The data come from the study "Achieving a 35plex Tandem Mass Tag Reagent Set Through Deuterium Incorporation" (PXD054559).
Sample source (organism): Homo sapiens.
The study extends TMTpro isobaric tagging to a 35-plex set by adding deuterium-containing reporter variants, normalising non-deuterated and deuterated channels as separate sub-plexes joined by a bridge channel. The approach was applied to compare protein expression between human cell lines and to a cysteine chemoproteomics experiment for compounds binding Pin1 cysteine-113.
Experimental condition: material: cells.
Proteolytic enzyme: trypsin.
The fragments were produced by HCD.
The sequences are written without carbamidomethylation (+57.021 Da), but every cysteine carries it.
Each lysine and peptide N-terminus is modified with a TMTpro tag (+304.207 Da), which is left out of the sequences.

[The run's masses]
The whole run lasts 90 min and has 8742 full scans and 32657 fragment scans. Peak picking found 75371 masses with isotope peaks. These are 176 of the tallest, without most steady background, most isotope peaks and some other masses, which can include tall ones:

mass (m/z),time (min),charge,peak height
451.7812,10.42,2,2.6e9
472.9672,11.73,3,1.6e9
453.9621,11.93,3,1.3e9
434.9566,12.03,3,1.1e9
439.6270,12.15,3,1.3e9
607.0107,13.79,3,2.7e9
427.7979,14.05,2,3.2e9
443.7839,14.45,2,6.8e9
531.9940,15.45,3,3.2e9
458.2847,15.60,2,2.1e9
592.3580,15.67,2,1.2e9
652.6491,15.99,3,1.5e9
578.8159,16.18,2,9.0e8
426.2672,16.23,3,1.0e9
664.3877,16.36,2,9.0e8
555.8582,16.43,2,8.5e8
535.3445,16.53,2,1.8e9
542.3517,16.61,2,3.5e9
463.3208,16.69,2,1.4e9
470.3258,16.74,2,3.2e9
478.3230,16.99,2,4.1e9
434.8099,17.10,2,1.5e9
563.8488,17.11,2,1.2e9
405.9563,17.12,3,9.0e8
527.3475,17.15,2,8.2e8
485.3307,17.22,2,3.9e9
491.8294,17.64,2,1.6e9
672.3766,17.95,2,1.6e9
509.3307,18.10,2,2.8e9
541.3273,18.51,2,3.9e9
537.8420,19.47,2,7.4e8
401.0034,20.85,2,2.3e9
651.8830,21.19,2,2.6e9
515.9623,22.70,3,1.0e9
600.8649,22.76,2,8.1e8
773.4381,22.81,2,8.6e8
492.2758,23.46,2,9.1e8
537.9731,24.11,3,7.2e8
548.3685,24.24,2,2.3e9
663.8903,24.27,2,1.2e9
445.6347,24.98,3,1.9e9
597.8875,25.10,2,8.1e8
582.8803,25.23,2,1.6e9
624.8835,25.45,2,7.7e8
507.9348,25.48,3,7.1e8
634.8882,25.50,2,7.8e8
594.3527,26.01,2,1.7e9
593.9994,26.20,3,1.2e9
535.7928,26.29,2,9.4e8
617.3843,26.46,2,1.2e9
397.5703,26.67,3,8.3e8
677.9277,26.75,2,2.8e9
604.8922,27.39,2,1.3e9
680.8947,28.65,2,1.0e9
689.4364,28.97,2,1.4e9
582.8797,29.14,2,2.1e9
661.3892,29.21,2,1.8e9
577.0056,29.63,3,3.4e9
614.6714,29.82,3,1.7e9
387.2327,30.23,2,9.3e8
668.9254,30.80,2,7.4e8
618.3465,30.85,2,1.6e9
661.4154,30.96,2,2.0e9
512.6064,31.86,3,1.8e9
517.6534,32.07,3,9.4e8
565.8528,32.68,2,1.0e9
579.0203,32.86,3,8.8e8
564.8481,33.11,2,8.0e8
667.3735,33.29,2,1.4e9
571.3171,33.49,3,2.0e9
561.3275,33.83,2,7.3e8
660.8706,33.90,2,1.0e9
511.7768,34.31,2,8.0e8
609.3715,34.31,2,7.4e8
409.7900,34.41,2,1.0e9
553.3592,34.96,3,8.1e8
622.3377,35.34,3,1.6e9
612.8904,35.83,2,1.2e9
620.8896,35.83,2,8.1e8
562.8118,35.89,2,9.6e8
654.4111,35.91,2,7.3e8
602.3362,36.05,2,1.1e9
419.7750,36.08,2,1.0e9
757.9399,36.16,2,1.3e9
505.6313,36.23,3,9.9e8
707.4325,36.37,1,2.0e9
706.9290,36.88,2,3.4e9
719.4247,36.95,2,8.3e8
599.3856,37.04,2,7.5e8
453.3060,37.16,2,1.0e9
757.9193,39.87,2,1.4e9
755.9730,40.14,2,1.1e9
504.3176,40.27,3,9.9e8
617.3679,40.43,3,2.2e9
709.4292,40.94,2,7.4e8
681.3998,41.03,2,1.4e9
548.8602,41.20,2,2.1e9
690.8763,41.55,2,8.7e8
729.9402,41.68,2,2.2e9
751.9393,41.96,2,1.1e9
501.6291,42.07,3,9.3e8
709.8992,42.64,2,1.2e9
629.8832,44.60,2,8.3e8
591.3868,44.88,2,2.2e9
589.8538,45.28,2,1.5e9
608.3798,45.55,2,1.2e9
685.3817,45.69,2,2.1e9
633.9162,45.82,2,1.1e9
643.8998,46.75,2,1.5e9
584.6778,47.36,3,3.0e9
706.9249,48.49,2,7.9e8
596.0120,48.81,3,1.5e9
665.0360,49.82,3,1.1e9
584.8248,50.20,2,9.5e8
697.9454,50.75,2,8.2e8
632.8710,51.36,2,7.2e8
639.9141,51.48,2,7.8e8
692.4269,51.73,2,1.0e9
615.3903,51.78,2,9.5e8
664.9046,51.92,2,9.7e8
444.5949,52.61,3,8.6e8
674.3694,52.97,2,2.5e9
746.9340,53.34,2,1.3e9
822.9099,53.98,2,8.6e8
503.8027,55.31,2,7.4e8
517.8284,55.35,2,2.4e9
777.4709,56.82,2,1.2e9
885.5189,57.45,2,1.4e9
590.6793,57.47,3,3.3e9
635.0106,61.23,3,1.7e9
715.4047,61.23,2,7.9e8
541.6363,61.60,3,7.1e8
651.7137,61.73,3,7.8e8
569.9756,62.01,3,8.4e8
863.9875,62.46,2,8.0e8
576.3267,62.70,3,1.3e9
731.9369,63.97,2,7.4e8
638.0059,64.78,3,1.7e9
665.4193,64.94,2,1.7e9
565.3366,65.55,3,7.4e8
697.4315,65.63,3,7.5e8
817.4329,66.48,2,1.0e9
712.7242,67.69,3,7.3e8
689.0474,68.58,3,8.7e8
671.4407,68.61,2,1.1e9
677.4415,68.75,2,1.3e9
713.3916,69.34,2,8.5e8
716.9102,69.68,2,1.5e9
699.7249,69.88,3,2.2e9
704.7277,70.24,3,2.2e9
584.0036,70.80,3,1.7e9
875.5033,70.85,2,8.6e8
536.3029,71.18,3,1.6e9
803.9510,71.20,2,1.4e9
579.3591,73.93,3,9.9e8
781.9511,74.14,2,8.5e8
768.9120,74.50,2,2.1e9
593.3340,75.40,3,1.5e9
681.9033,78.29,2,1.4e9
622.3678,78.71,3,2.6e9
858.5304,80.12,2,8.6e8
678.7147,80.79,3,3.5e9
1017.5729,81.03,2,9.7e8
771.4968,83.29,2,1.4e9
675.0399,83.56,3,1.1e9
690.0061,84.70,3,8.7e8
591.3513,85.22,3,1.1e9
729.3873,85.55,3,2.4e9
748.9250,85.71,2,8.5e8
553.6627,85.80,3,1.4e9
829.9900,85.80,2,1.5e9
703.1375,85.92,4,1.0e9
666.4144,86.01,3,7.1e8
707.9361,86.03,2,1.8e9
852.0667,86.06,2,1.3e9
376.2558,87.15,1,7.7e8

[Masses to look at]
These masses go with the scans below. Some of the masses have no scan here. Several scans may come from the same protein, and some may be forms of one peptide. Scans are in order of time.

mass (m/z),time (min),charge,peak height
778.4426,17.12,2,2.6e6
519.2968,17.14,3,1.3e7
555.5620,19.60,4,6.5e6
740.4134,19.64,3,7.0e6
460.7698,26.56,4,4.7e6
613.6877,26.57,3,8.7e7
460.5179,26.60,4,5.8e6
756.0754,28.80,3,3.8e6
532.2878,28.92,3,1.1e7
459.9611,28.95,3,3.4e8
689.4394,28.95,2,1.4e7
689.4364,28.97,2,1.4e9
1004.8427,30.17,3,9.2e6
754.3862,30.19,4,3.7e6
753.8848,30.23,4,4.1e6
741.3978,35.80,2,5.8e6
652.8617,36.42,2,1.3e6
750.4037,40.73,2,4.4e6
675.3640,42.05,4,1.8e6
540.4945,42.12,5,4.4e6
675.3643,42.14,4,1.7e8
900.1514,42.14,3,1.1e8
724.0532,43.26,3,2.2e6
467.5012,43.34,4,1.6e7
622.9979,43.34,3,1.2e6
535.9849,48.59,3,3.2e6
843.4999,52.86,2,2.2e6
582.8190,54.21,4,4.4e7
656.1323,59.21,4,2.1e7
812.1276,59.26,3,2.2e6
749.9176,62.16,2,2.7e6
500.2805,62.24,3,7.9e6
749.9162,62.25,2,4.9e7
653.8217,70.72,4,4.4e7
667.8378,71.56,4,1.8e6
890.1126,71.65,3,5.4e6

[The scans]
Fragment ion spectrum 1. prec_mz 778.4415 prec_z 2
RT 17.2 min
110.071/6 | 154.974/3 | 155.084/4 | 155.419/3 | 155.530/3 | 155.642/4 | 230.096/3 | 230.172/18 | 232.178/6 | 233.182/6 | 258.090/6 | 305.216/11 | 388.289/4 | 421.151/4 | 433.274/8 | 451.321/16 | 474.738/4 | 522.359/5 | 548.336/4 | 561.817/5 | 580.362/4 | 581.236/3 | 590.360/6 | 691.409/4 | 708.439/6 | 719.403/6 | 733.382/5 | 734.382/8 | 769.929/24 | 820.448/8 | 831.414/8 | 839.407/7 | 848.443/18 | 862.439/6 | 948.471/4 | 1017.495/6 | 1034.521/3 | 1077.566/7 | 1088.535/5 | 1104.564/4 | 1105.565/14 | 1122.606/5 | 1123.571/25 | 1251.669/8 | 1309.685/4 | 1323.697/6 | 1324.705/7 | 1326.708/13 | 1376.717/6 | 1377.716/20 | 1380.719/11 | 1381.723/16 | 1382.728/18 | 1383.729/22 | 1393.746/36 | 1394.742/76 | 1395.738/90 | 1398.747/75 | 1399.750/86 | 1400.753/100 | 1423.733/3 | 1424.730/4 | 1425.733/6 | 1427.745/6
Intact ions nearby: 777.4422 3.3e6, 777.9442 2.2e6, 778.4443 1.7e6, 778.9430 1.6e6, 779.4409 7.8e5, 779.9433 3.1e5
Peptide: EREEWAK
Certainty: 99%
Lower-ranked matches: nothing close
Source protein: Cytochrome b-c1 complex subunit 7 (UQCRB, P14927)
Fragment assignments: precursor-NH3++ = 769.929 | b4 = 848.443 | y1 = 451.321 | b6 = 1105.565 | tag ion = 305.216 | y4-NH3 = 820.448 | b4-NH3 = 831.414 | a6 = 1077.566 | b2 = 590.360 | b3 = 719.403 | y3 = 708.439 | b5-NH3 = 1017.495 | b6-NH3 = 1088.535 | y2 = 522.359 | y6++ = 561.817 | a3 = 691.409 | b5 = 1034.521

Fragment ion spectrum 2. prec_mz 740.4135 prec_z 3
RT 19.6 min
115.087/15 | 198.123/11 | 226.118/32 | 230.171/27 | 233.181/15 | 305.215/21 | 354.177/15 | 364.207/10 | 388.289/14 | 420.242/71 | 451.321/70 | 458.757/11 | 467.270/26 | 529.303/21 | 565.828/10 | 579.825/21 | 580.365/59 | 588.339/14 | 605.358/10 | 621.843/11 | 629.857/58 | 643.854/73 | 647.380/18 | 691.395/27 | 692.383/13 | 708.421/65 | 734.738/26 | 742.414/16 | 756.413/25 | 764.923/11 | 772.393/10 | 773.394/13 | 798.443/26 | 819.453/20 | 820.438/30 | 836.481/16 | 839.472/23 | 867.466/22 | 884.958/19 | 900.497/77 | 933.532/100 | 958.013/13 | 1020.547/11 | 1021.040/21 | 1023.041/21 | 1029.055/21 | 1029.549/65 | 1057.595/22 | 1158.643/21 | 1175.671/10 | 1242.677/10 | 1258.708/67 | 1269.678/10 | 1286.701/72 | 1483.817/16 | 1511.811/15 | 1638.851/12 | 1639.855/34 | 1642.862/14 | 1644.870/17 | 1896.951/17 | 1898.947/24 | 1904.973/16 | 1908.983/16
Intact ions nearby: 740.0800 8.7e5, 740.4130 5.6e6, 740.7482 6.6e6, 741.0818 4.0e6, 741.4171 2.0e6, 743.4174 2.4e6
Peptide: DARPALETQPQQEK
Certainty: 99%
Lower-ranked matches: nothing close
Source protein: Soluble lamin-associated protein of 75 kDa (FAM169A, Q9Y6X4)
Fragment assignments: y5 = 933.532 | y13++ = 900.497 | b9++ = 643.854 | b9 = 1286.701 | b1 = 420.242 | y1 = 451.321 | a9 = 1258.708 | y3 = 708.421 | y2 = 580.365 | b12 = 1639.855 | internal-QP = 226.118 | b12++ = 820.438 | y3-NH3 = 691.395 | b5-NH3 = 798.443 | y5++ = 467.270 | precursor-NH3+++ = 734.738 | b11++ = 756.413 | b7 = 1057.595 | tag ion = 305.215 | b7++ = 529.303 | b8 = 1158.643 | b8++ = 579.825 | y4-NH3 = 819.453 | b13++ = 884.958 | b3 = 647.380 | y4 = 836.481 | a11 = 1483.817 | b11 = 1511.811 | internal-QPQ = 354.177 | b10++ = 692.383 | internal-QP-CO = 198.123 | y5-NH3++ = 458.757 | b9-NH3 = 1269.678 | b4-NH3++ = 364.207

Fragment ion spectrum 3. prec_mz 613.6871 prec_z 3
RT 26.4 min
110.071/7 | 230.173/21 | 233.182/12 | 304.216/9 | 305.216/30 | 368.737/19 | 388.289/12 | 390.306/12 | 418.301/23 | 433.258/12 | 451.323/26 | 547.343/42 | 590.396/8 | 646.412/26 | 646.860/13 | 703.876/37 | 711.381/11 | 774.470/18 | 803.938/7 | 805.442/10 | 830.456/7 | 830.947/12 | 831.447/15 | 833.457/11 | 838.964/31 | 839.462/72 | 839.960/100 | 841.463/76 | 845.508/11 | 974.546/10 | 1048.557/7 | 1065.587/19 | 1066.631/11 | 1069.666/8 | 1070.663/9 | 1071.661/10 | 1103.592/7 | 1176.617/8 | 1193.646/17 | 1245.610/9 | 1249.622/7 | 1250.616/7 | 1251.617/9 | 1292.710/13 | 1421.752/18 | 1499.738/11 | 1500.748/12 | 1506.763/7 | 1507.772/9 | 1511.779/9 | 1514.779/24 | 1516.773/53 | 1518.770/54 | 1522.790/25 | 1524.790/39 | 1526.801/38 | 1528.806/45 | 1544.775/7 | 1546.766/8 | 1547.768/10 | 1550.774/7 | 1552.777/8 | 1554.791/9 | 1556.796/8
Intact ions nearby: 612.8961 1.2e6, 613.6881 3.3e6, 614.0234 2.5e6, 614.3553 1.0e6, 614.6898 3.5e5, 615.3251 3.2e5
Peptide: LEVQAEEERK
Certainty: 99%
Lower-ranked matches: nothing close
Source protein: Pinin (PNN, Q9H307)
Fragment assignments: b2 = 547.343 | tag ion = 305.216 | y1 = 451.323 | b3 = 646.412 | b1 = 418.301 | y3++ = 368.737 | y6 = 1065.587 | b4 = 774.470 | y9 = 1421.752 | y7 = 1193.646 | y8 = 1292.710 | y8++ = 646.860 | a1 = 390.306 | y4++ = 433.258 | y9++ = 711.381 | b5 = 845.508 | b6 = 974.546 | y2++ = 304.216 | y2-NH3 = 590.396 | y7-NH3 = 1176.617 | y6-NH3 = 1048.557 | b7 = 1103.592

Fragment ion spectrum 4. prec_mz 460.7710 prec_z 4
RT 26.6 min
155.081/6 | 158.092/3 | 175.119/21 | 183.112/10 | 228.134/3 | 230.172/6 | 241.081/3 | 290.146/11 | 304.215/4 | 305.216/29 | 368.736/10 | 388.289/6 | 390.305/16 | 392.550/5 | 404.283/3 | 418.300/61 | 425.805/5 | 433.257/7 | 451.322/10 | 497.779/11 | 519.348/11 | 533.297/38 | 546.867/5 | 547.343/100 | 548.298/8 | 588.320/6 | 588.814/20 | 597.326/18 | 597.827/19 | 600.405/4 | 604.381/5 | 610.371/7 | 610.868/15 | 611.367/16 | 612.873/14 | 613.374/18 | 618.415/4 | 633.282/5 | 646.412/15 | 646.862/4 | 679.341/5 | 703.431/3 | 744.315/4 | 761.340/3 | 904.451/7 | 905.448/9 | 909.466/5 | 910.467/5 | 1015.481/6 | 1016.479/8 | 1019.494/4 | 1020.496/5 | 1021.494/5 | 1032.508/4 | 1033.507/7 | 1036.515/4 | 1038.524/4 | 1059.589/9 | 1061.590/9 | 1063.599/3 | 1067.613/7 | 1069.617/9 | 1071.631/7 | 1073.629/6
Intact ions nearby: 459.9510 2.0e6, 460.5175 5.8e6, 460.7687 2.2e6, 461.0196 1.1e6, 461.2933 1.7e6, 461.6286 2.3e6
Peptide: LEVQAEEERK at M+1
Certainty: 90%
Lower-ranked matches: nothing close
Source protein: Pinin (PNN, Q9H307)
Fragment assignments: b2 = 547.343 | b1 = 418.300 | y6++ = 533.297 | tag ion = 305.216 | y7-NH3++ = 588.814 | y7++ iso1 = 597.827 | y7++ = 597.326 | a1 = 390.305 | b3 = 646.412 | y5++ = 497.779 | a2 = 519.348 | y3++ = 368.736 | y1 = 451.322 | y4++ = 433.257 | y7-H2O++ = 588.320 | y2++ = 304.215 | y8++ = 646.862 | a3 = 618.415 | internal-VQ = 228.134

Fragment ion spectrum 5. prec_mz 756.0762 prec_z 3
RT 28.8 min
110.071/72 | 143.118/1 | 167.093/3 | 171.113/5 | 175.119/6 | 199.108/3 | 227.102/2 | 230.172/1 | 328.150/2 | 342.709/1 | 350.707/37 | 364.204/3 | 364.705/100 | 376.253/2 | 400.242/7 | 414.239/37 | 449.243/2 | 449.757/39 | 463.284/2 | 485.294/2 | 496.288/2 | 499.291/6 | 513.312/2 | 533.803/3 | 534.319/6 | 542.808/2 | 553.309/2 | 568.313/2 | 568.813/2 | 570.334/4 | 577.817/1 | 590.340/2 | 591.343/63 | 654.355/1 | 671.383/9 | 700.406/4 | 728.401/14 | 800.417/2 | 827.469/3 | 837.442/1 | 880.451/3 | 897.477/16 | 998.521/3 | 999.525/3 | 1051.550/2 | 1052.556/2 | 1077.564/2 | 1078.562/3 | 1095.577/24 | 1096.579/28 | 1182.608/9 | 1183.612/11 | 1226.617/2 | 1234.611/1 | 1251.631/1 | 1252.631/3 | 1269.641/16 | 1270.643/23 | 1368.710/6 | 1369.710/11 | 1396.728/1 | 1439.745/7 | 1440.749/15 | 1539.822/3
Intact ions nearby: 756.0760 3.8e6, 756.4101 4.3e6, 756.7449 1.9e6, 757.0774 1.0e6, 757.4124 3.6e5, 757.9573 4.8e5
Peptide: ASAGHVAVSSPTPETGPLQR
Certainty: 99%
Lower-ranked matches: nothing close
Source protein: Condensin-2 complex subunit D3 (NCAPD3, P42695)
Fragment assignments: b5++ = 364.705 | imm(H) = 110.071 | b4 = 591.343 | b7++ = 449.757 | b6++ = 414.239 | y10 iso1 = 1096.579 | y10 = 1095.577 | y12 iso1 = 1270.643 | y8 = 897.477 | y12 = 1269.641 | b5 = 728.401 | y11 iso1 = 1183.612 | y6 = 671.383 | y11 = 1182.608 | y14 = 1439.745 | y1 = 175.119 | b3 = 534.319 | y13 = 1368.710 | b8++ = 499.291 | internal-VA = 171.113 | y5 = 570.334 | a5 = 700.406 | b6 = 827.469 | internal-PT = 199.108 | y9 iso1 = 999.525 | b9-H2O++ = 533.803 | y8-NH3 = 880.451 | y9 = 998.521 | y10-NH3 = 1078.562 | b1 = 376.253 | b2 = 463.284 | y5-NH3 = 553.309 | b9++ = 542.808 | internal-PE = 227.102 | y4 = 513.312 | y7 = 800.417 | y8++ = 449.243 | y4-NH3 = 496.288 | y10-H2O = 1077.564 | internal-TPE = 328.150 | y12-H2O = 1251.631 | y6-NH3 = 654.355 | internal-VA-CO = 143.118

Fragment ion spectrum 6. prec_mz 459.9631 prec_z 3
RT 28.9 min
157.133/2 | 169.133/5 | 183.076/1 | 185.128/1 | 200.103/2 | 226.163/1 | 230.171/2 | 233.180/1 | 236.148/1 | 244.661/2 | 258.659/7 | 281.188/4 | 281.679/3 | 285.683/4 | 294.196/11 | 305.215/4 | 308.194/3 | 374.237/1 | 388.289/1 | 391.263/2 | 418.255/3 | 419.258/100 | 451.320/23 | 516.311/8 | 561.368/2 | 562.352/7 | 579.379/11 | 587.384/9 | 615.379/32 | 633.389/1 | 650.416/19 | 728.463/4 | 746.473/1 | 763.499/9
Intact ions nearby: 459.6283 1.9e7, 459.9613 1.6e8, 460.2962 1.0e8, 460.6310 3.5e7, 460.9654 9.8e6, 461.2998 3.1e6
Peptide: NPVIAQK
Certainty: 99%
Lower-ranked matches: nothing close
Source protein: Stress-induced-phosphoprotein 1 (STIP1, P31948)
Fragment assignments: b1 = 419.258 | b3 = 615.379 | y1 = 451.320 | y3 = 650.416 | y2 = 579.379 | y4 = 763.499 | a3 = 587.384 | b2 = 516.311 | y2-NH3 = 562.352 | tag ion = 305.215 | b4 = 728.463 | y2-NH3++ = 281.679 | a1 = 391.263 | internal-AQ = 200.103 | internal-IA-CO = 157.133 | y2-H2O = 561.368 | y3-NH3 = 633.389 | internal-IA = 185.128 | y4-NH3 = 746.473 | y1++ = 226.163

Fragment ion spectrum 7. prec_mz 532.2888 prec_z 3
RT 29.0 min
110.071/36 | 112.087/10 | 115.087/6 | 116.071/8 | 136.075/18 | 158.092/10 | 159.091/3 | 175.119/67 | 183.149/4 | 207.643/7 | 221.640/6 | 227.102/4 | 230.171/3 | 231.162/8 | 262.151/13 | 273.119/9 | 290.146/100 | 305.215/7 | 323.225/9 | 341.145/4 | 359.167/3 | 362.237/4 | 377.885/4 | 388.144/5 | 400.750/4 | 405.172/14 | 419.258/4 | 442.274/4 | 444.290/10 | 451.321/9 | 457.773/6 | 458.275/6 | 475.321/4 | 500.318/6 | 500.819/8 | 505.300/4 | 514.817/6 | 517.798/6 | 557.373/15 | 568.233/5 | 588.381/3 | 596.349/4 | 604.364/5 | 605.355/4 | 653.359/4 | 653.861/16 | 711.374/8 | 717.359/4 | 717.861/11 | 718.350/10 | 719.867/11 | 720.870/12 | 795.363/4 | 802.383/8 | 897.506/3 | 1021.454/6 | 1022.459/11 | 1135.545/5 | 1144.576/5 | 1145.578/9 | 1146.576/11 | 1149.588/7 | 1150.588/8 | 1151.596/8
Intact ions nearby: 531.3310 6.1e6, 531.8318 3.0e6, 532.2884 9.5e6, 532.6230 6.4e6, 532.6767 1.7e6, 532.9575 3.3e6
Peptide: RLPENLYN(+0.98)DR
Certainty: 99%
Lower-ranked matches: nothing close
Source protein: Cytochrome b-c1 complex subunit 7 (UQCRB, P14927)
Fragment assignments: y2 = 290.146 | y1 = 175.119 | imm(Y) = 136.075 | b2-NH3 = 557.373 | y3 = 405.172 | imm(R-NH3) = 112.087 | y1-NH3 = 158.092 | y2-NH3 = 273.119 | b1++ = 231.162 | tag ion = 305.215 | b5++ iso1 = 458.275 | b5++ = 457.773 | y8 = 1021.454 | y4 = 568.233 | y3-NH3 = 388.144 | internal-PEN = 341.145 | b8++ = 653.359 | internal-PE = 227.102 | y6 = 795.363 | b4++ = 400.750 | b5-NH3 = 897.506

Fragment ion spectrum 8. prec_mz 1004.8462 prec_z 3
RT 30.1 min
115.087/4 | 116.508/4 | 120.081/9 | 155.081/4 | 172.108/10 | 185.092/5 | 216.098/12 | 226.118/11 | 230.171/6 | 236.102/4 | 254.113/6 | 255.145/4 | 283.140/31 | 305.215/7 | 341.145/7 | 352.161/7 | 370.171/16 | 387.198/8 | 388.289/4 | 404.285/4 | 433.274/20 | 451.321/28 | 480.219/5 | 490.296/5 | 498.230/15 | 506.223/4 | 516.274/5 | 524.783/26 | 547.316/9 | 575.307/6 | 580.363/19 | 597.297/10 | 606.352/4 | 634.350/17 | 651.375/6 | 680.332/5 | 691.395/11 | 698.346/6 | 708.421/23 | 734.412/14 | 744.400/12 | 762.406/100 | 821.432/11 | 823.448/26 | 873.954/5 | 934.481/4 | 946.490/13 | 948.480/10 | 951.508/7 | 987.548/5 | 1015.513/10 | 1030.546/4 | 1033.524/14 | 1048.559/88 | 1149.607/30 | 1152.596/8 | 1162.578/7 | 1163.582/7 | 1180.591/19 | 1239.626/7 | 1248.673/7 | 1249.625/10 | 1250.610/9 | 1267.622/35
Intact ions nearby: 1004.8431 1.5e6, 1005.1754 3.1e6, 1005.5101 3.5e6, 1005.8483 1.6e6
Peptide: QGGSQPSSFSPGQSQVTPQDQEK
Certainty: 99%
Lower-ranked matches: nothing close
Source protein: Cleavage stimulation factor subunit 2 tau variant (CSTF2T, Q9H0L4)
Fragment assignments: b5 = 762.406 | y6 = 1048.559 | b10 = 1267.622 | internal-PGQ = 283.140 | y7 = 1149.607 | y1 = 451.321 | y4 = 823.448 | y6++ = 524.783 | y3 = 708.421 | b1 = 433.274 | y2 = 580.363 | b9 = 1180.591 | b4 = 634.350 | internal-GSQP = 370.171 | internal-PGQSQ = 498.230 | a5 = 734.412 | b8 = 1033.524 | b7 = 946.490 | b5-H2O = 744.400 | internal-SQ = 216.098 | internal-QP = 226.118 | y3-NH3 = 691.395 | b10-H2O = 1249.625 | b8-H2O = 1015.513 | internal-PGQSQV = 597.297 | b3 = 547.316 | imm(F) = 120.081 | a9 = 1152.596 | tag ion = 305.215 | internal-PQD = 341.145 | y8 = 1248.673 | a10 = 1239.626 | b9-H2O iso1 = 1163.582 | b9-H2O = 1162.578 | y5 = 951.508 | y7++ = 575.307 | y6-NH3++ = 516.274 | internal-PS = 185.092 | b2 = 490.296 | y5-NH3 = 934.481 | internal-PG = 155.081 | a4 = 606.352 | y6-H2O = 1030.546 | internal-PSSFS = 506.223

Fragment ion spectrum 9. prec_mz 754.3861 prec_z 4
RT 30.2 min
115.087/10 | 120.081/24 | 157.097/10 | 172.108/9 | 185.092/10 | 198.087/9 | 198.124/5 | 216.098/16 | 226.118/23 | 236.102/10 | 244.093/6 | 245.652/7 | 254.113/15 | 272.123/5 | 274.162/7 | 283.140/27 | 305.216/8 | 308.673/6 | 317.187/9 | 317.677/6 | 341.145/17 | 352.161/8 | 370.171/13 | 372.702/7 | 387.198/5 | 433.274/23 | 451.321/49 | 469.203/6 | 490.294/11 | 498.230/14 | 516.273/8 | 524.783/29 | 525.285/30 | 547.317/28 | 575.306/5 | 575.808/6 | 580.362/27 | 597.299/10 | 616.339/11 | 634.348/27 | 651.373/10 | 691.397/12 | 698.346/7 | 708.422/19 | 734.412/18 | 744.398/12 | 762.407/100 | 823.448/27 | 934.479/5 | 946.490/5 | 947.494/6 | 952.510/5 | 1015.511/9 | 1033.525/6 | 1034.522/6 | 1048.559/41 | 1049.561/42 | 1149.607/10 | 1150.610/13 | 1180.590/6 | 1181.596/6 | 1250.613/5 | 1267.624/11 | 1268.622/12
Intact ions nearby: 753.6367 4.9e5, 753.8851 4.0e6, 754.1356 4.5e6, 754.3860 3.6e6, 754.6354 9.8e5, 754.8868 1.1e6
Peptide: QGGSQPSSFSPGQSQVTPQDQEK at M+2
Certainty: 98%
Lower-ranked matches: nothing close
Source protein: Cleavage stimulation factor subunit 2 tau variant (CSTF2T, Q9H0L4)
Fragment assignments: b5 = 762.407 | y1 = 451.321 | y6 iso1 = 1049.561 | y6 = 1048.559 | y6++ iso1 = 525.285 | y6++ = 524.783 | b3 = 547.317 | y2 = 580.362 | b4 = 634.348 | internal-PGQ = 283.140 | y4 = 823.448 | imm(F) = 120.081 | internal-QP = 226.118 | b1 = 433.274 | y3 = 708.422 | a5 = 734.412 | internal-PQD = 341.145 | internal-SQ = 216.098 | internal-PSS-H2O = 254.113 | internal-PGQSQ = 498.230 | internal-GSQP = 370.171 | y7 iso1 = 1150.610 | b10 iso1 = 1268.622 | b5-H2O = 744.398 | y3-NH3 = 691.397 | b4-H2O = 616.339 | b2 = 490.294 | b10 = 1267.624 | internal-PS = 185.092 | y7 = 1149.607 | internal-PGQSQV = 597.299 | internal-PS-CO = 157.097 | b8-H2O = 1015.511 | internal-SQ-H2O = 198.087 | y6-NH3++ = 516.273 | tag ion = 305.216 | b9 iso1 = 1181.596 | y7++ iso1 = 575.808 | b7 iso1 = 947.494 | b8 iso1 = 1034.522 | internal-QD = 244.093 | b8 = 1033.525 | internal-PQDQ = 469.203 | b9 = 1180.590 | y7++ = 575.306 | internal-PSS = 272.123 | y5-NH3 = 934.479 | b7 = 946.490 | internal-QP-CO = 198.124

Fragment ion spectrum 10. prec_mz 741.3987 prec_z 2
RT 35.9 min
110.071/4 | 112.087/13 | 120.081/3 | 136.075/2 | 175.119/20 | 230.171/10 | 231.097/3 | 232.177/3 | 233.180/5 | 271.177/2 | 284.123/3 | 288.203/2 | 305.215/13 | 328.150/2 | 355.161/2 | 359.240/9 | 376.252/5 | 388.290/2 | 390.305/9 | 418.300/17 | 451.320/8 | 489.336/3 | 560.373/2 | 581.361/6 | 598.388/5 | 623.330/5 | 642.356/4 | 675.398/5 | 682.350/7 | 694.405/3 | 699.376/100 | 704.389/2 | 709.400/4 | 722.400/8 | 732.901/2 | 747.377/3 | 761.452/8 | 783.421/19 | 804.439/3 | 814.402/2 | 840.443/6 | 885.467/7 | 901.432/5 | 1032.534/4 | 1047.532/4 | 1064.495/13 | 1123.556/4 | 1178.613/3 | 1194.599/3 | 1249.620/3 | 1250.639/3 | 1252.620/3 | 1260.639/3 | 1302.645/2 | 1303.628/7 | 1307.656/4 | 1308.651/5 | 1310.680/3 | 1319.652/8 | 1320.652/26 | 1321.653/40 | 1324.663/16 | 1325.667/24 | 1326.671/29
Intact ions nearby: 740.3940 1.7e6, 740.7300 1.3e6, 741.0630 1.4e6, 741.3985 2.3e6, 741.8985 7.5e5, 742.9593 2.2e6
Peptide: IYSDGPGEALR
Certainty: 99%
Lower-ranked matches: nothing close
Source protein: ATP-dependent RNA helicase DDX3X (DDX3X, O00571)
Fragment assignments: y7 = 699.376 | y1 = 175.119 | b4 = 783.421 | b1 = 418.300 | y10 = 1064.495 | tag ion = 305.215 | imm(R-NH3) = 112.087 | a1 = 390.305 | y3 = 359.240 | y7-NH3 = 682.350 | b2 = 581.361 | b5 = 840.443 | y9 = 901.432 | b8 = 1123.556 | y6 = 642.356 | b9 = 1194.599 | internal-PGE = 284.123 | y8 = 814.402 | imm(Y) = 136.075 | y2 = 288.203 | y2-NH3 = 271.177 | internal-PGEA = 355.161

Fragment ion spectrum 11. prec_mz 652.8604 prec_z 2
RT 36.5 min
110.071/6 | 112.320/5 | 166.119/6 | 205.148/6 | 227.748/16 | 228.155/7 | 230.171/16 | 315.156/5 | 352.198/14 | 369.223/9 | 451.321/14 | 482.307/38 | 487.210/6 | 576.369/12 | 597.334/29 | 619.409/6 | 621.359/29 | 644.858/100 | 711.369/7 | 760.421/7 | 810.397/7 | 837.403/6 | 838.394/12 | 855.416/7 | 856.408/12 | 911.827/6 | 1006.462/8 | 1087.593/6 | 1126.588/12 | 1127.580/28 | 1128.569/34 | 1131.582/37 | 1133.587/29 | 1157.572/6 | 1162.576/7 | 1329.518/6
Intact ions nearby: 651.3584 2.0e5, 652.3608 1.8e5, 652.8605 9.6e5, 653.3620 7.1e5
Peptide: no peptide assigned

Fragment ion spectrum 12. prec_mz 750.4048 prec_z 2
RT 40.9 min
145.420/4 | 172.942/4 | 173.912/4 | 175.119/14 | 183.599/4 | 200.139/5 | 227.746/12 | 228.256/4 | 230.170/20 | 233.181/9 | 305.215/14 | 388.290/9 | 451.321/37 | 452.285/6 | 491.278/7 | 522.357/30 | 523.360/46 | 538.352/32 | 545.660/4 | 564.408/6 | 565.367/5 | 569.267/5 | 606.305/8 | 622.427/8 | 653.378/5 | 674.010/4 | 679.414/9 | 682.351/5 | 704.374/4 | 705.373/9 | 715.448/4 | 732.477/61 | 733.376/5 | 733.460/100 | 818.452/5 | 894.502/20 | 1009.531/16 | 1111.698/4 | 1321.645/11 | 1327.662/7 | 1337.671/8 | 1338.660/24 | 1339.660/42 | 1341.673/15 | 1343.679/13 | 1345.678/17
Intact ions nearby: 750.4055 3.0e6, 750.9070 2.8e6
Peptide: ADDVILSSGYR
Certainty: 70%
Lower-ranked matches: ADDVIISSGYR 15%
Mass alone cannot separate the I and L versions.
Source protein: Acyl-coenzyme A synthetase ACSM3, mitochondrial (ACSM3, Q53FZ2) (or a close relative)
Fragment assignments under the best match: y8 = 894.502 | y9 = 1009.531 | tag ion = 305.215 | y1 = 175.119 | b4 = 705.373 | b3 = 606.305 | b2 = 491.278 | y5 = 569.267 | y6 = 682.351 | b5 = 818.452

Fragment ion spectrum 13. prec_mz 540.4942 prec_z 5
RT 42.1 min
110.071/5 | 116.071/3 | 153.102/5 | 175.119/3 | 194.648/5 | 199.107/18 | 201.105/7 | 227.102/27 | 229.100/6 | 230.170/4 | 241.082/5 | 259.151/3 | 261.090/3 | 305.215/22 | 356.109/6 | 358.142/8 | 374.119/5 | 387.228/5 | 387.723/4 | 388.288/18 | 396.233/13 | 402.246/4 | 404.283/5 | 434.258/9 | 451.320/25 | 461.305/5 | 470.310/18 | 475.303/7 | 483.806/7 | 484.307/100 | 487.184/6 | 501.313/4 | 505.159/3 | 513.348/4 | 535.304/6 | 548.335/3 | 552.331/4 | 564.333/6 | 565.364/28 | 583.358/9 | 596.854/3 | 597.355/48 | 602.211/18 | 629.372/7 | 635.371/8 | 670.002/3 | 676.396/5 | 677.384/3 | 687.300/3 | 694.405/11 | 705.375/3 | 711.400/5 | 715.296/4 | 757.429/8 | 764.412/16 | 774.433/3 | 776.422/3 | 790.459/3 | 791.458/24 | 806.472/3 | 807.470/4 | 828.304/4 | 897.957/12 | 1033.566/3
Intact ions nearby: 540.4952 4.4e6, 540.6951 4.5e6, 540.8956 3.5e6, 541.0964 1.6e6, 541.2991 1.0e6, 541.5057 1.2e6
Peptide: ETKPEPMEEDLPENK
Certainty: 99%
Lower-ranked matches: nothing close
Source protein: Stress-induced-phosphoprotein 1 (STIP1, P31948)
Fragment assignments: b3++ = 484.307 | b5++ = 597.355 | y2 = 565.364 | internal-PE = 227.102 | y1 = 451.320 | y4 = 791.458 | tag ion = 305.215 | internal-PMEED = 602.211 | internal-PE-CO = 199.107 | y4++ = 396.233 | b10++ = 897.957 | y3 = 694.405 | b1 = 434.258 | internal-EPM = 358.142 | b3-H2O++ = 475.303 | internal-PM-CO = 201.105 | internal-PM = 229.100 | internal-EED-H2O = 356.109 | internal-EPME = 487.184 | b2 = 535.304 | b7++ = 711.400 | y4-H2O++ = 387.228 | internal-EED = 374.119 | y3-H2O = 676.396 | internal-PMEEDL = 715.296 | y4-NH3++ = 387.723 | internal-MEED = 505.159 | internal-ME = 261.090 | y2-NH3 = 548.335 | y3-NH3 = 677.384 | y4-NH3 = 774.433

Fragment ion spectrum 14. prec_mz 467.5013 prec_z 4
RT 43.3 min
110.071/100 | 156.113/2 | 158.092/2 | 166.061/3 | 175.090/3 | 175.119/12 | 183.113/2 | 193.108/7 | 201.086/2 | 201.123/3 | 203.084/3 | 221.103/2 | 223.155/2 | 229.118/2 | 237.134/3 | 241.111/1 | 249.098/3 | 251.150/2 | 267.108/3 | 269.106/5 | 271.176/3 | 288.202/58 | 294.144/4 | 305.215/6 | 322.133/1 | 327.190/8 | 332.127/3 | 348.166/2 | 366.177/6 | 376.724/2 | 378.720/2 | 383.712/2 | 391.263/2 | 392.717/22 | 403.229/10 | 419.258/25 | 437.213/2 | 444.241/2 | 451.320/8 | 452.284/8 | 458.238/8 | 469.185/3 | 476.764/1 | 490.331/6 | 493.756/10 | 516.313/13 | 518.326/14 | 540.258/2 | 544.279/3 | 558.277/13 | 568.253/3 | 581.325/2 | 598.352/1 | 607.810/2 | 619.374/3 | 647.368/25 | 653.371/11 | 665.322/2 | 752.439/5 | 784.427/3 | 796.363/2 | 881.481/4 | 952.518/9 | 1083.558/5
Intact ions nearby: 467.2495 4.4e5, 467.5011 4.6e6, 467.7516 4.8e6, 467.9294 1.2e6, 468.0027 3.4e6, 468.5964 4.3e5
Peptide: NVEHMAEVHIDIR
Certainty: 99%
Lower-ranked matches: nothing close
Source protein: Checkpoint protein HUS1 (HUS1, O60921)
Fragment assignments: imm(H) = 110.071 | y2 = 288.202 | b3 = 647.368 | b1 = 419.258 | b4++ = 392.717 | b2 = 518.326 | b7++ = 558.277 | y4 = 516.313 | y1 = 175.119 | y5 = 653.371 | b6++ = 493.756 | y3 = 403.229 | y8 = 952.518 | b5++ = 458.238 | y5++ = 327.190 | a2 = 490.331 | internal-VEH = 366.177 | tag ion = 305.215 | y9 = 1083.558 | internal-HM = 269.106 | y6 = 752.439 | y7 = 881.481 | y2-NH3 = 271.176 | internal-MAE = 332.127 | internal-EH-H2O = 249.098 | internal-MA = 203.084 | internal-MA-CO = 175.090 | internal-VE-CO = 201.123 | internal-EH = 267.108 | internal-EHMA = 469.185 | b4 = 784.427 | a3 = 619.374 | internal-VH = 237.134 | internal-HI-CO = 223.155 | y1-NH3 = 158.092 | a1 = 391.263 | internal-AE = 201.086 | internal-VEH-H2O = 348.166 | b8++ = 607.810 | y6++ = 376.724 | b4-H2O++ = 383.712 | internal-HI = 251.150 | internal-VE = 229.118 | internal-AEVH = 437.213 | y8++ = 476.764 | internal-HM-CO = 241.111

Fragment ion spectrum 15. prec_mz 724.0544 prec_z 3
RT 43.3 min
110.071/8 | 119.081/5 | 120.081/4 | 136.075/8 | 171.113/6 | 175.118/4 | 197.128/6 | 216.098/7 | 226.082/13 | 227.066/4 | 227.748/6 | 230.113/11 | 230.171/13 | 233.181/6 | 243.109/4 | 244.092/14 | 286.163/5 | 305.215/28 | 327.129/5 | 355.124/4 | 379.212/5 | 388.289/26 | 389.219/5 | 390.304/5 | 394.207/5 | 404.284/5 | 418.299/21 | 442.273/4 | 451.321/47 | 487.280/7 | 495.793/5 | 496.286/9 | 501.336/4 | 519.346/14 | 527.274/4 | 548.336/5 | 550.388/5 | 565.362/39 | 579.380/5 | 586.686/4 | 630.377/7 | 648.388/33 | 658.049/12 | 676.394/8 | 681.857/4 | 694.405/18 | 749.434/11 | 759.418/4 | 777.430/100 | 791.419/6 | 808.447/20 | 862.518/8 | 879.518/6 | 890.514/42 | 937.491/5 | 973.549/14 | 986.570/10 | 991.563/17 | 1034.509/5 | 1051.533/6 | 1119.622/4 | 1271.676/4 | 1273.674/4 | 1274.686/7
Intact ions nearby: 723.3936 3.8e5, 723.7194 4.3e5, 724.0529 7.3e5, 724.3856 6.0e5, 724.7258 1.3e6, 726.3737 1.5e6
Peptide: LTEELTQNENENK
Certainty: 99%
Lower-ranked matches: nothing close
Source protein: Centrosomal protein of 128 kDa (CEP128, Q6ZU80)
Fragment assignments: b4 = 777.430 | y1 = 451.321 | b5 = 890.514 | y2 = 565.362 | b3 = 648.388 | tag ion = 305.215 | b1 = 418.299 | y4 = 808.447 | y3 = 694.405 | b6 = 991.563 | b2 = 519.346 | b6-H2O = 973.549 | internal-NE = 244.092 | internal-NE-H2O = 226.082 | internal-TQ = 230.113 | a4 = 749.434 | y3-H2O = 676.394 | a5 = 862.518 | b3-H2O = 630.377 | internal-NE-CO = 216.098 | y4-NH3 = 791.419 | y6 = 1051.533 | y6-NH3 = 1034.509 | y2-NH3 = 548.336 | a1 = 390.304 | y5 = 937.491 | b7 = 1119.622 | b4-H2O = 759.418 | b2-H2O = 501.336 | internal-QN = 243.109

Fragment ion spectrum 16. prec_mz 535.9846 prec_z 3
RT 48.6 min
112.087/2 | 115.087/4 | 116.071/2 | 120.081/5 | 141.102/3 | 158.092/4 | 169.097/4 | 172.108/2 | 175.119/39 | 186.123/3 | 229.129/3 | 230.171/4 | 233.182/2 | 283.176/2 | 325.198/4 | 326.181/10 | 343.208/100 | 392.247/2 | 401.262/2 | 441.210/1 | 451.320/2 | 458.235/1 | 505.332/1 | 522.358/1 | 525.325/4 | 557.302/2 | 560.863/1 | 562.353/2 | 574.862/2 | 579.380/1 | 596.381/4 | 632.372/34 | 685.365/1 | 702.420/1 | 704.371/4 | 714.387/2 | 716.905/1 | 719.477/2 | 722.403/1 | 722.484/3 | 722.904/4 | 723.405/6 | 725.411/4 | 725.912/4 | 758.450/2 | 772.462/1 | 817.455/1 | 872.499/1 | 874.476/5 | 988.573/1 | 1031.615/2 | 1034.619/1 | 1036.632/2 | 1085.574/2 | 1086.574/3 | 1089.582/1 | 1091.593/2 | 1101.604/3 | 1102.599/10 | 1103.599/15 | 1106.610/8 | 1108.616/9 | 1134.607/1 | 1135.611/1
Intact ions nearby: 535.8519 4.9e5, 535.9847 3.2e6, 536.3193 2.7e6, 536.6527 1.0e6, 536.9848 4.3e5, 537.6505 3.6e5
Peptide: unassigned

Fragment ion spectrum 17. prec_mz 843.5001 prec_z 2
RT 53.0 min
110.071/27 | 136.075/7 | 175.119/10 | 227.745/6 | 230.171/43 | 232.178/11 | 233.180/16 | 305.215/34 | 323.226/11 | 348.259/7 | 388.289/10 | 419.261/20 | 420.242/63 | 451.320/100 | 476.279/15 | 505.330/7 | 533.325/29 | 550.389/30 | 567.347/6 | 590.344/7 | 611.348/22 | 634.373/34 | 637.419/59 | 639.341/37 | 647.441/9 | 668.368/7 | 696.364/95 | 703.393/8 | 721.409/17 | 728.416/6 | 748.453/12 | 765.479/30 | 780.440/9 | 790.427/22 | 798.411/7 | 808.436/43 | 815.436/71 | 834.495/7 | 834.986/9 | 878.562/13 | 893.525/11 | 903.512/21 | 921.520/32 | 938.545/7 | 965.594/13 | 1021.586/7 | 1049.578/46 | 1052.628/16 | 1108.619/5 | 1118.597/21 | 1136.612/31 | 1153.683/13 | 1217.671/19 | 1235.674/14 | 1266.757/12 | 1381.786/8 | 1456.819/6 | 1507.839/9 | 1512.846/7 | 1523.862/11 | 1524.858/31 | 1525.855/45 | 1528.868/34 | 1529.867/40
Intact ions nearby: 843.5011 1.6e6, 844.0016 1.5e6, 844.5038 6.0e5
Peptide: DLTSSLQSVK
Certainty: 99%
Lower-ranked matches: nothing close
Source protein: Centrosomal protein of 128 kDa (CEP128, Q6ZU80)
Fragment assignments: y1 = 451.320 | b1 = 420.242 | y3 = 637.419 | b7 = 1049.578 | b5 = 808.436 | b3 = 634.373 | tag ion = 305.215 | b6 = 921.520 | b8 = 1136.612 | y2 = 550.389 | y4 = 765.479 | b2 = 533.325 | b5-H2O = 790.427 | b6-H2O = 903.512 | b8-H2O = 1118.597 | b9-H2O = 1217.671 | b4 = 721.409 | y7 = 1052.628 | b9 = 1235.674 | y8 = 1153.683 | y5 = 878.562 | y6 = 965.594 | y9 = 1266.757 | y4-NH3 = 748.453 | a6 = 893.525 | precursor-NH3++ = 834.986 | a5 = 780.440 | b4-H2O = 703.393 | a2 = 505.330 | a7 = 1021.586 | precursor-H2O++ = 834.495 | a8 = 1108.619

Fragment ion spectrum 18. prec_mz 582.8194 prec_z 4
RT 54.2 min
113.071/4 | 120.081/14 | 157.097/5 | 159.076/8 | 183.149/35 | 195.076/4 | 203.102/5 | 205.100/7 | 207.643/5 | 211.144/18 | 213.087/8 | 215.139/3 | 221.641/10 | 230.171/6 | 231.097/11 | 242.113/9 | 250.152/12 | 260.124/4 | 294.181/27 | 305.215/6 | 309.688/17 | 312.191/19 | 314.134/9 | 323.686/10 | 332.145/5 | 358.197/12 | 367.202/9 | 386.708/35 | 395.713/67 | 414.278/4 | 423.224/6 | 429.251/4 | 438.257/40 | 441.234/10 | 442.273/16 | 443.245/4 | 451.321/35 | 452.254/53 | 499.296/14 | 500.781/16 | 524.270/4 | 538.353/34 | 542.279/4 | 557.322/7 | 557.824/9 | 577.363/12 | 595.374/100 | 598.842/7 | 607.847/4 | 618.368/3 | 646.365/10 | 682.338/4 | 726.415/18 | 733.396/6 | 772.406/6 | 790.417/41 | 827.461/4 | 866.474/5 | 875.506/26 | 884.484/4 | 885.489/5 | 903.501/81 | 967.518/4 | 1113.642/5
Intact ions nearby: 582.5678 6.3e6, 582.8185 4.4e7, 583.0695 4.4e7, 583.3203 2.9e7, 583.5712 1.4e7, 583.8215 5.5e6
Peptide: HGFSGIPITETGTMGSK
Certainty: 99%
Lower-ranked matches: nothing close
Source protein: Inosine-5'-monophosphate dehydrogenase 1 (IMPDH1, P20839)
Fragment assignments: y3 = 595.374 | b6 = 903.501 | b5++ = 395.713 | b6++ = 452.254 | b5 = 790.417 | y1 = 451.321 | internal-IP-CO = 183.149 | b5-H2O++ = 386.708 | y2 = 538.353 | internal-PIT-H2O = 294.181 | a6 = 875.506 | internal-PIT = 312.191 | internal-IP = 211.144 | y4 = 726.415 | b7++ = 500.781 | b1 = 442.273 | imm(F) = 120.081 | b2 = 499.296 | y3-H2O = 577.363 | b2++ = 250.152 | b4-H2O++ = 358.197 | internal-TE = 231.097 | b1++ = 221.641 | b3 = 646.365 | internal-PITE = 441.234 | b3++ = 323.686 | internal-TGT-H2O = 242.113 | internal-TET-H2O = 314.134 | b4++ = 367.202 | b8++ iso1 = 557.824 | internal-TG = 159.076 | internal-TE-H2O = 213.087 | b9-H2O++ = 598.842 | b8++ = 557.322 | tag ion = 305.215 | b4 = 733.396 | b5-H2O = 772.406 | y6-H2O = 866.474 | internal-TET = 332.145 | b6-H2O = 885.489 | internal-TE-CO = 203.102 | b8 = 1113.642 | y5 = 827.461 | b9++ = 607.847 | y6 = 884.484 | a1 = 414.278 | b6-H2O++ = 443.245 | internal-PITET = 542.279 | y7-H2O = 967.518 | internal-TGT = 260.124 | internal-IT = 215.139 | a3 = 618.368

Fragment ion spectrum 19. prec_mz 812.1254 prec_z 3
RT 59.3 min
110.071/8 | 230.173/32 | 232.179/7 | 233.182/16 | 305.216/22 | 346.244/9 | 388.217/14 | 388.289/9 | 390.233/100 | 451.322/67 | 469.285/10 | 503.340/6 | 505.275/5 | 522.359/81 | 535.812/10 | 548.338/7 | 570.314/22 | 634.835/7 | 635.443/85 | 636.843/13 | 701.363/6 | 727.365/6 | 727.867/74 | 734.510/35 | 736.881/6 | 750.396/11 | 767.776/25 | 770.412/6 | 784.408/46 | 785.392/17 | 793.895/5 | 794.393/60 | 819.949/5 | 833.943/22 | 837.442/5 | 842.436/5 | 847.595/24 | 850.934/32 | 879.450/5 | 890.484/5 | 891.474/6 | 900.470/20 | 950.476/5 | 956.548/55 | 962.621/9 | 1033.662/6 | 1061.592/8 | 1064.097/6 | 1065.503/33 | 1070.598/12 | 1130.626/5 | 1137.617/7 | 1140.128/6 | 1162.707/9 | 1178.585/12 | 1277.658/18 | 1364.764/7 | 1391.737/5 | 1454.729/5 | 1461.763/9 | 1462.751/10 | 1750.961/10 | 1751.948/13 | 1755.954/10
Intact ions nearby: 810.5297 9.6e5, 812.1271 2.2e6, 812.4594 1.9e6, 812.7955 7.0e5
Peptide: W(+31.99)KDSDEADLVLAK
Certainty: 90%
Lower-ranked matches: nothing close
Source protein: Chromobox protein homolog 3 (CBX3, Q13185)
Fragment assignments: y3 = 635.443 | y2 = 522.359 | b7-H2O++ = 727.867 | y1 = 451.322 | b8++ = 794.393 | y12++ = 956.548 | y4 = 734.510 | b9++ = 850.934 | y5 = 847.595 | tag ion = 305.216 | b10++ = 900.470 | b8-H2O++ = 785.392 | b5++ = 636.843 | internal-KDSD = 750.396 | b3++ = 535.812 | y11-NH3 = 1462.751 | y8 = 1162.707 | y6 = 962.621 | internal-KD = 548.338 | y10 = 1364.764 | y7 = 1033.662 | b6++ = 701.363 | b7++ = 736.881 | b10-H2O++ = 891.474 | b7-H2O = 1454.729

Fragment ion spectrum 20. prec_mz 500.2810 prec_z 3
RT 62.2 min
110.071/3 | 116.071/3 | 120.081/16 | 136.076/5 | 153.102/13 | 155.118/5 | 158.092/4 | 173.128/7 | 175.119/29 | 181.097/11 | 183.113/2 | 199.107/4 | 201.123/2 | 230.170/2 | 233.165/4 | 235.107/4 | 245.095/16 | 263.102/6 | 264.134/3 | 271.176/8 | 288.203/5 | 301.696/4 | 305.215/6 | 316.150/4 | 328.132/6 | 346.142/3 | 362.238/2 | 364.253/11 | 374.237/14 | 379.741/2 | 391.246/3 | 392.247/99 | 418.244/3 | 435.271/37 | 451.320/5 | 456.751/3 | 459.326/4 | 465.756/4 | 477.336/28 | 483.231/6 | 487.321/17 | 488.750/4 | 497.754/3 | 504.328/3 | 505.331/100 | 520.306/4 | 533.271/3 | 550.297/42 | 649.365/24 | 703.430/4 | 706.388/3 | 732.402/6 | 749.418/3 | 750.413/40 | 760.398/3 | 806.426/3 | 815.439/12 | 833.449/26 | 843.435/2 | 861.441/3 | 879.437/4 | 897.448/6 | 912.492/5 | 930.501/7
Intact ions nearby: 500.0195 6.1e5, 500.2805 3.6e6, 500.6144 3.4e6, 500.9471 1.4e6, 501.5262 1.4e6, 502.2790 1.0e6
Peptide: SIPM(+15.99)TVDFIR
Certainty: 99%
Lower-ranked matches: nothing close
Source protein: Hypoxanthine-guanine phosphoribosyltransferase (HPRT1, P00492)
Fragment assignments: b2 = 505.331 | b1 = 392.247 | y4 = 550.297 | y6 = 750.413 | y3 = 435.271 | y1 = 175.119 | a2 = 477.336 | y7-CH4SO = 833.449 | y5 = 649.365 | b2-H2O = 487.321 | imm(F) = 120.081 | internal-PM(+15.99) = 245.095 | a1 = 364.253 | y2-NH3 = 271.176 | y8-CH4SO = 930.501 | internal-TV-CO = 173.128 | tag ion = 305.215 | internal-PM(+15.99)T-H2O = 328.132 | y7 = 897.448 | y6-H2O = 732.402 | internal-DF = 263.102 | y2 = 288.203 | y1-NH3 = 158.092 | y7-H2O = 879.437 | internal-DF-CO = 235.107 | internal-TVD = 316.150 | y8-H2O++ = 488.750 | y8-CH4SO++ = 465.756 | y8++ = 497.754 | b4 = 749.418 | internal-PM(+15.99)T = 346.142 | y4-NH3 = 533.271 | y3-NH3 = 418.244 | internal-TV-H2O = 183.113 | internal-TV = 201.123

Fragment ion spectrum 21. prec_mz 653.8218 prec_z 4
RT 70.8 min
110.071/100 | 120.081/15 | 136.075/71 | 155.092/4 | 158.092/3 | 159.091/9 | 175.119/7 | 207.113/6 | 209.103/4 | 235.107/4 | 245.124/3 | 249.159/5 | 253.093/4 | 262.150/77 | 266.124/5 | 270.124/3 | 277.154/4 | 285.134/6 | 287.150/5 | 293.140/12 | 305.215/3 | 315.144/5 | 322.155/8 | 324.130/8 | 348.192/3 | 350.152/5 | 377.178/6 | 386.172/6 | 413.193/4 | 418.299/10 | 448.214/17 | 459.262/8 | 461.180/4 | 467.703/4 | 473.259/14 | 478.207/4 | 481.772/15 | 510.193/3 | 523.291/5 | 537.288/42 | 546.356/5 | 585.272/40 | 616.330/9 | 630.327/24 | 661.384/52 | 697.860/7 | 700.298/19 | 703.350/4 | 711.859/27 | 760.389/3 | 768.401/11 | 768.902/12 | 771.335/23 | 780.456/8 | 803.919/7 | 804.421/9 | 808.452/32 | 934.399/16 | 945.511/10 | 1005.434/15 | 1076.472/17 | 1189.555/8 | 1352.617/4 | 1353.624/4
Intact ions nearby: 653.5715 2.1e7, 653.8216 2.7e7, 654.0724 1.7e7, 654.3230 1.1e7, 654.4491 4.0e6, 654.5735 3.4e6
Peptide: LQDFHQWYLAAYADHADSR at M+1
Certainty: 99%
Lower-ranked matches: nothing close
Source protein: Condensin-2 complex subunit H2 (NCAPH2, Q6IBW4)
Fragment assignments: imm(H) = 110.071 | y2 = 262.150 | imm(Y) = 136.075 | b3 = 661.384 | b6++ = 537.288 | y5 = 585.272 | b4 = 808.452 | b8++ = 711.859 | b7++ = 630.327 | y7 = 771.335 | y6 = 700.298 | y4 = 448.214 | y10 = 1076.472 | y8 = 934.399 | imm(F) = 120.081 | y9 = 1005.434 | b5++ = 473.259 | b9++ iso1 = 768.902 | y5++ = 293.140 | b9++ = 768.401 | b1 = 418.299 | b5 = 945.511 | b10++ iso1 = 804.421 | imm(W) = 159.091 | internal-ADH = 324.130 | a4 = 780.456 | internal-WY-CO = 322.155 | y11 = 1189.555 | b10++ = 803.919 | y1 = 175.119 | y3 = 377.178 | internal-FH = 285.134 | internal-AY-CO = 207.113 | y7++ = 386.172 | internal-HQ = 266.124 | internal-YL-CO = 249.159 | b2 = 546.356 | internal-QW-CO = 287.150 | internal-WY = 350.152 | internal-QW = 315.144 | internal-DH = 253.093 | internal-QWY = 478.207 | internal-YL = 277.154 | y8++ = 467.703 | b8-NH3++ = 703.350 | y12 iso1 = 1353.624 | y12 = 1352.617 | internal-AY = 235.107 | internal-HA = 209.103 | internal-FHQ = 413.193 | y1-NH3 = 158.092 | internal-YLA = 348.192 | y2-NH3 = 245.124 | tag ion = 305.215

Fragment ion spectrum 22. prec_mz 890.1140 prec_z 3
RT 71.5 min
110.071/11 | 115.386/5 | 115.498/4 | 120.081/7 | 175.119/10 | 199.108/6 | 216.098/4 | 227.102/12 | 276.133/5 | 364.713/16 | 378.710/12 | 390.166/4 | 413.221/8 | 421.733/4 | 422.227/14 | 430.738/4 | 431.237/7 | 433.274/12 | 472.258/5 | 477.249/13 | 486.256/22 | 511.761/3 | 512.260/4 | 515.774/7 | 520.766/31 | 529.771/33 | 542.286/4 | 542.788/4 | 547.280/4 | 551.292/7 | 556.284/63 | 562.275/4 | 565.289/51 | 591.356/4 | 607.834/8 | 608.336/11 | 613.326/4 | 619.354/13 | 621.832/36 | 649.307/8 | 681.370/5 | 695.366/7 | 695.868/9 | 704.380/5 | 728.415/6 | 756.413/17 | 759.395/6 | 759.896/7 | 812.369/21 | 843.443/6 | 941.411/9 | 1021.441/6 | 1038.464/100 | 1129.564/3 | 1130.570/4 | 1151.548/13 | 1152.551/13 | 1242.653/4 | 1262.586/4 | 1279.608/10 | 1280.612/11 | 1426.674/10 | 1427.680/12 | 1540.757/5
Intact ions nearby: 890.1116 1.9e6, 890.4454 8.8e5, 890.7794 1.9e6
Peptide: QWHSQSALFQIPEYSMGQAR
Certainty: 99%
Lower-ranked matches: nothing close
Source protein: Dynamin-binding protein (DNMBP, Q6XZF7)
Fragment assignments: y9 = 1038.464 | b7-H2O++ = 556.284 | b7++ = 565.289 | b8++ = 621.832 | b6++ = 529.771 | b6-H2O++ = 520.766 | b5++ = 486.256 | y7 = 812.369 | b3 = 756.413 | b4++ = 422.227 | b2 = 619.354 | y10 iso1 = 1152.551 | b5-H2O++ = 477.249 | y10 = 1151.548 | y12 iso1 = 1427.680 | b3++ = 378.710 | b1 = 433.274 | internal-PE = 227.102 | imm(H) = 110.071 | y11 iso1 = 1280.612 | y1 = 175.119 | y11 = 1279.608 | y12 = 1426.674 | b9++ iso1 = 695.868 | y8 = 941.411 | y6 = 649.307 | b4-H2O++ = 413.221 | y4 = 431.237 | imm(F) = 120.081 | b10++ iso1 = 759.896 | b9++ = 695.366 | y9-NH3 = 1021.441 | internal-PE-CO = 199.108 | b4 = 843.443 | b10++ = 759.395 | a3 = 728.415 | internal-FQ = 276.133 | internal-SQ = 216.098 | y11-NH3 = 1262.586 | b8 = 1242.653 | y5 = 562.275 | b8-NH3++ = 613.326 | a2 = 591.356 | b7 iso1 = 1130.570 | internal-PEY = 390.166 | b7 = 1129.564

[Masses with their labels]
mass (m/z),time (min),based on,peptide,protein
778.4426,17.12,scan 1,EREEWAK,UQCRB
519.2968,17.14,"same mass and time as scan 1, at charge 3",EREEWAK,UQCRB
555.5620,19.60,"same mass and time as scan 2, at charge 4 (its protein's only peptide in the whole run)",DARPALETQPQQEK,FAM169A (rests on one peptide)
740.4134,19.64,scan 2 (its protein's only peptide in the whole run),DARPALETQPQQEK,FAM169A (rests on one peptide)
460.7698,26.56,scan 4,LEVQAEEERK at M+1,PNN
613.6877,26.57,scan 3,LEVQAEEERK,PNN
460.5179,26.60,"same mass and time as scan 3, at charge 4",LEVQAEEERK,PNN
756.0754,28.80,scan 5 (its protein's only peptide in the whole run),ASAGHVAVSSPTPETGPLQR,NCAPD3 (rests on one peptide)
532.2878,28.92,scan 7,RLPENLYN(+0.98)DR,UQCRB
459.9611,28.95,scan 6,NPVIAQK,STIP1
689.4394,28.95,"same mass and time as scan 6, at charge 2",NPVIAQK,STIP1
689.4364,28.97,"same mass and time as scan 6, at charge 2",NPVIAQK,STIP1
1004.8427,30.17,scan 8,QGGSQPSSFSPGQSQVTPQDQEK,CSTF2T
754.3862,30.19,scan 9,QGGSQPSSFSPGQSQVTPQDQEK at M+2,CSTF2T
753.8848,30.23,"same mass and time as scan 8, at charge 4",QGGSQPSSFSPGQSQVTPQDQEK,CSTF2T
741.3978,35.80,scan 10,IYSDGPGEALR,DDX3X
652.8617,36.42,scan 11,unassigned,-
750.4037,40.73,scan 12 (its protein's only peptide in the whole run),ADDVILSSGYR (I or L uncertain),ACSM3 (or a close relative) (rests on one peptide)
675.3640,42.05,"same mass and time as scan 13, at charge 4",ETKPEPMEEDLPENK,STIP1
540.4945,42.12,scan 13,ETKPEPMEEDLPENK,STIP1
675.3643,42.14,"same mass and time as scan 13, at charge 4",ETKPEPMEEDLPENK,STIP1
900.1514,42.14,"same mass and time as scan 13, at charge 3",ETKPEPMEEDLPENK,STIP1
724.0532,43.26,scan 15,LTEELTQNENENK,CEP128
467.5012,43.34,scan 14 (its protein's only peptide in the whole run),NVEHMAEVHIDIR,HUS1 (rests on one peptide)
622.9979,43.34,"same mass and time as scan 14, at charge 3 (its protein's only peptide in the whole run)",NVEHMAEVHIDIR,HUS1 (rests on one peptide)
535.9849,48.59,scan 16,unassigned,-
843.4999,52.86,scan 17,DLTSSLQSVK,CEP128
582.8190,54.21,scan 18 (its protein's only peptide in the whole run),HGFSGIPITETGTMGSK,IMPDH1 (rests on one peptide)
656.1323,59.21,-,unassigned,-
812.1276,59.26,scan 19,W(+31.99)KDSDEADLVLAK,CBX3
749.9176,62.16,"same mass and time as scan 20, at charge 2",SIPM(+15.99)TVDFIR,HPRT1
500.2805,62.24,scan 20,SIPM(+15.99)TVDFIR,HPRT1
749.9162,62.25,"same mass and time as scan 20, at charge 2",SIPM(+15.99)TVDFIR,HPRT1
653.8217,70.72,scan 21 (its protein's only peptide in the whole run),LQDFHQWYLAAYADHADSR at M+1,NCAPH2 (rests on one peptide)
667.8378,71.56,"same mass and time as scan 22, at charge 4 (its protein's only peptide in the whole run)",QWHSQSALFQIPEYSMGQAR,DNMBP (rests on one peptide)
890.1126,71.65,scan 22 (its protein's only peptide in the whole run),QWHSQSALFQIPEYSMGQAR,DNMBP (rests on one peptide)

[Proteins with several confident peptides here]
- Scans 1 and 7: 2 peptides of Cytochrome b-c1 complex subunit 7 (UQCRB, P14927). These scans cover residues 50-59 and 104-110 of its 111 residues.
- Scans 6 and 13: 2 peptides of Stress-induced-phosphoprotein 1 (STIP1, P31948). These scans cover residues 208-222 and 524-530 of its 543 residues.
- Scans 15 and 17: 2 peptides of Centrosomal protein of 128 kDa (CEP128, Q6ZU80). These scans cover residues 699-708 and 764-776 of its 1094 residues.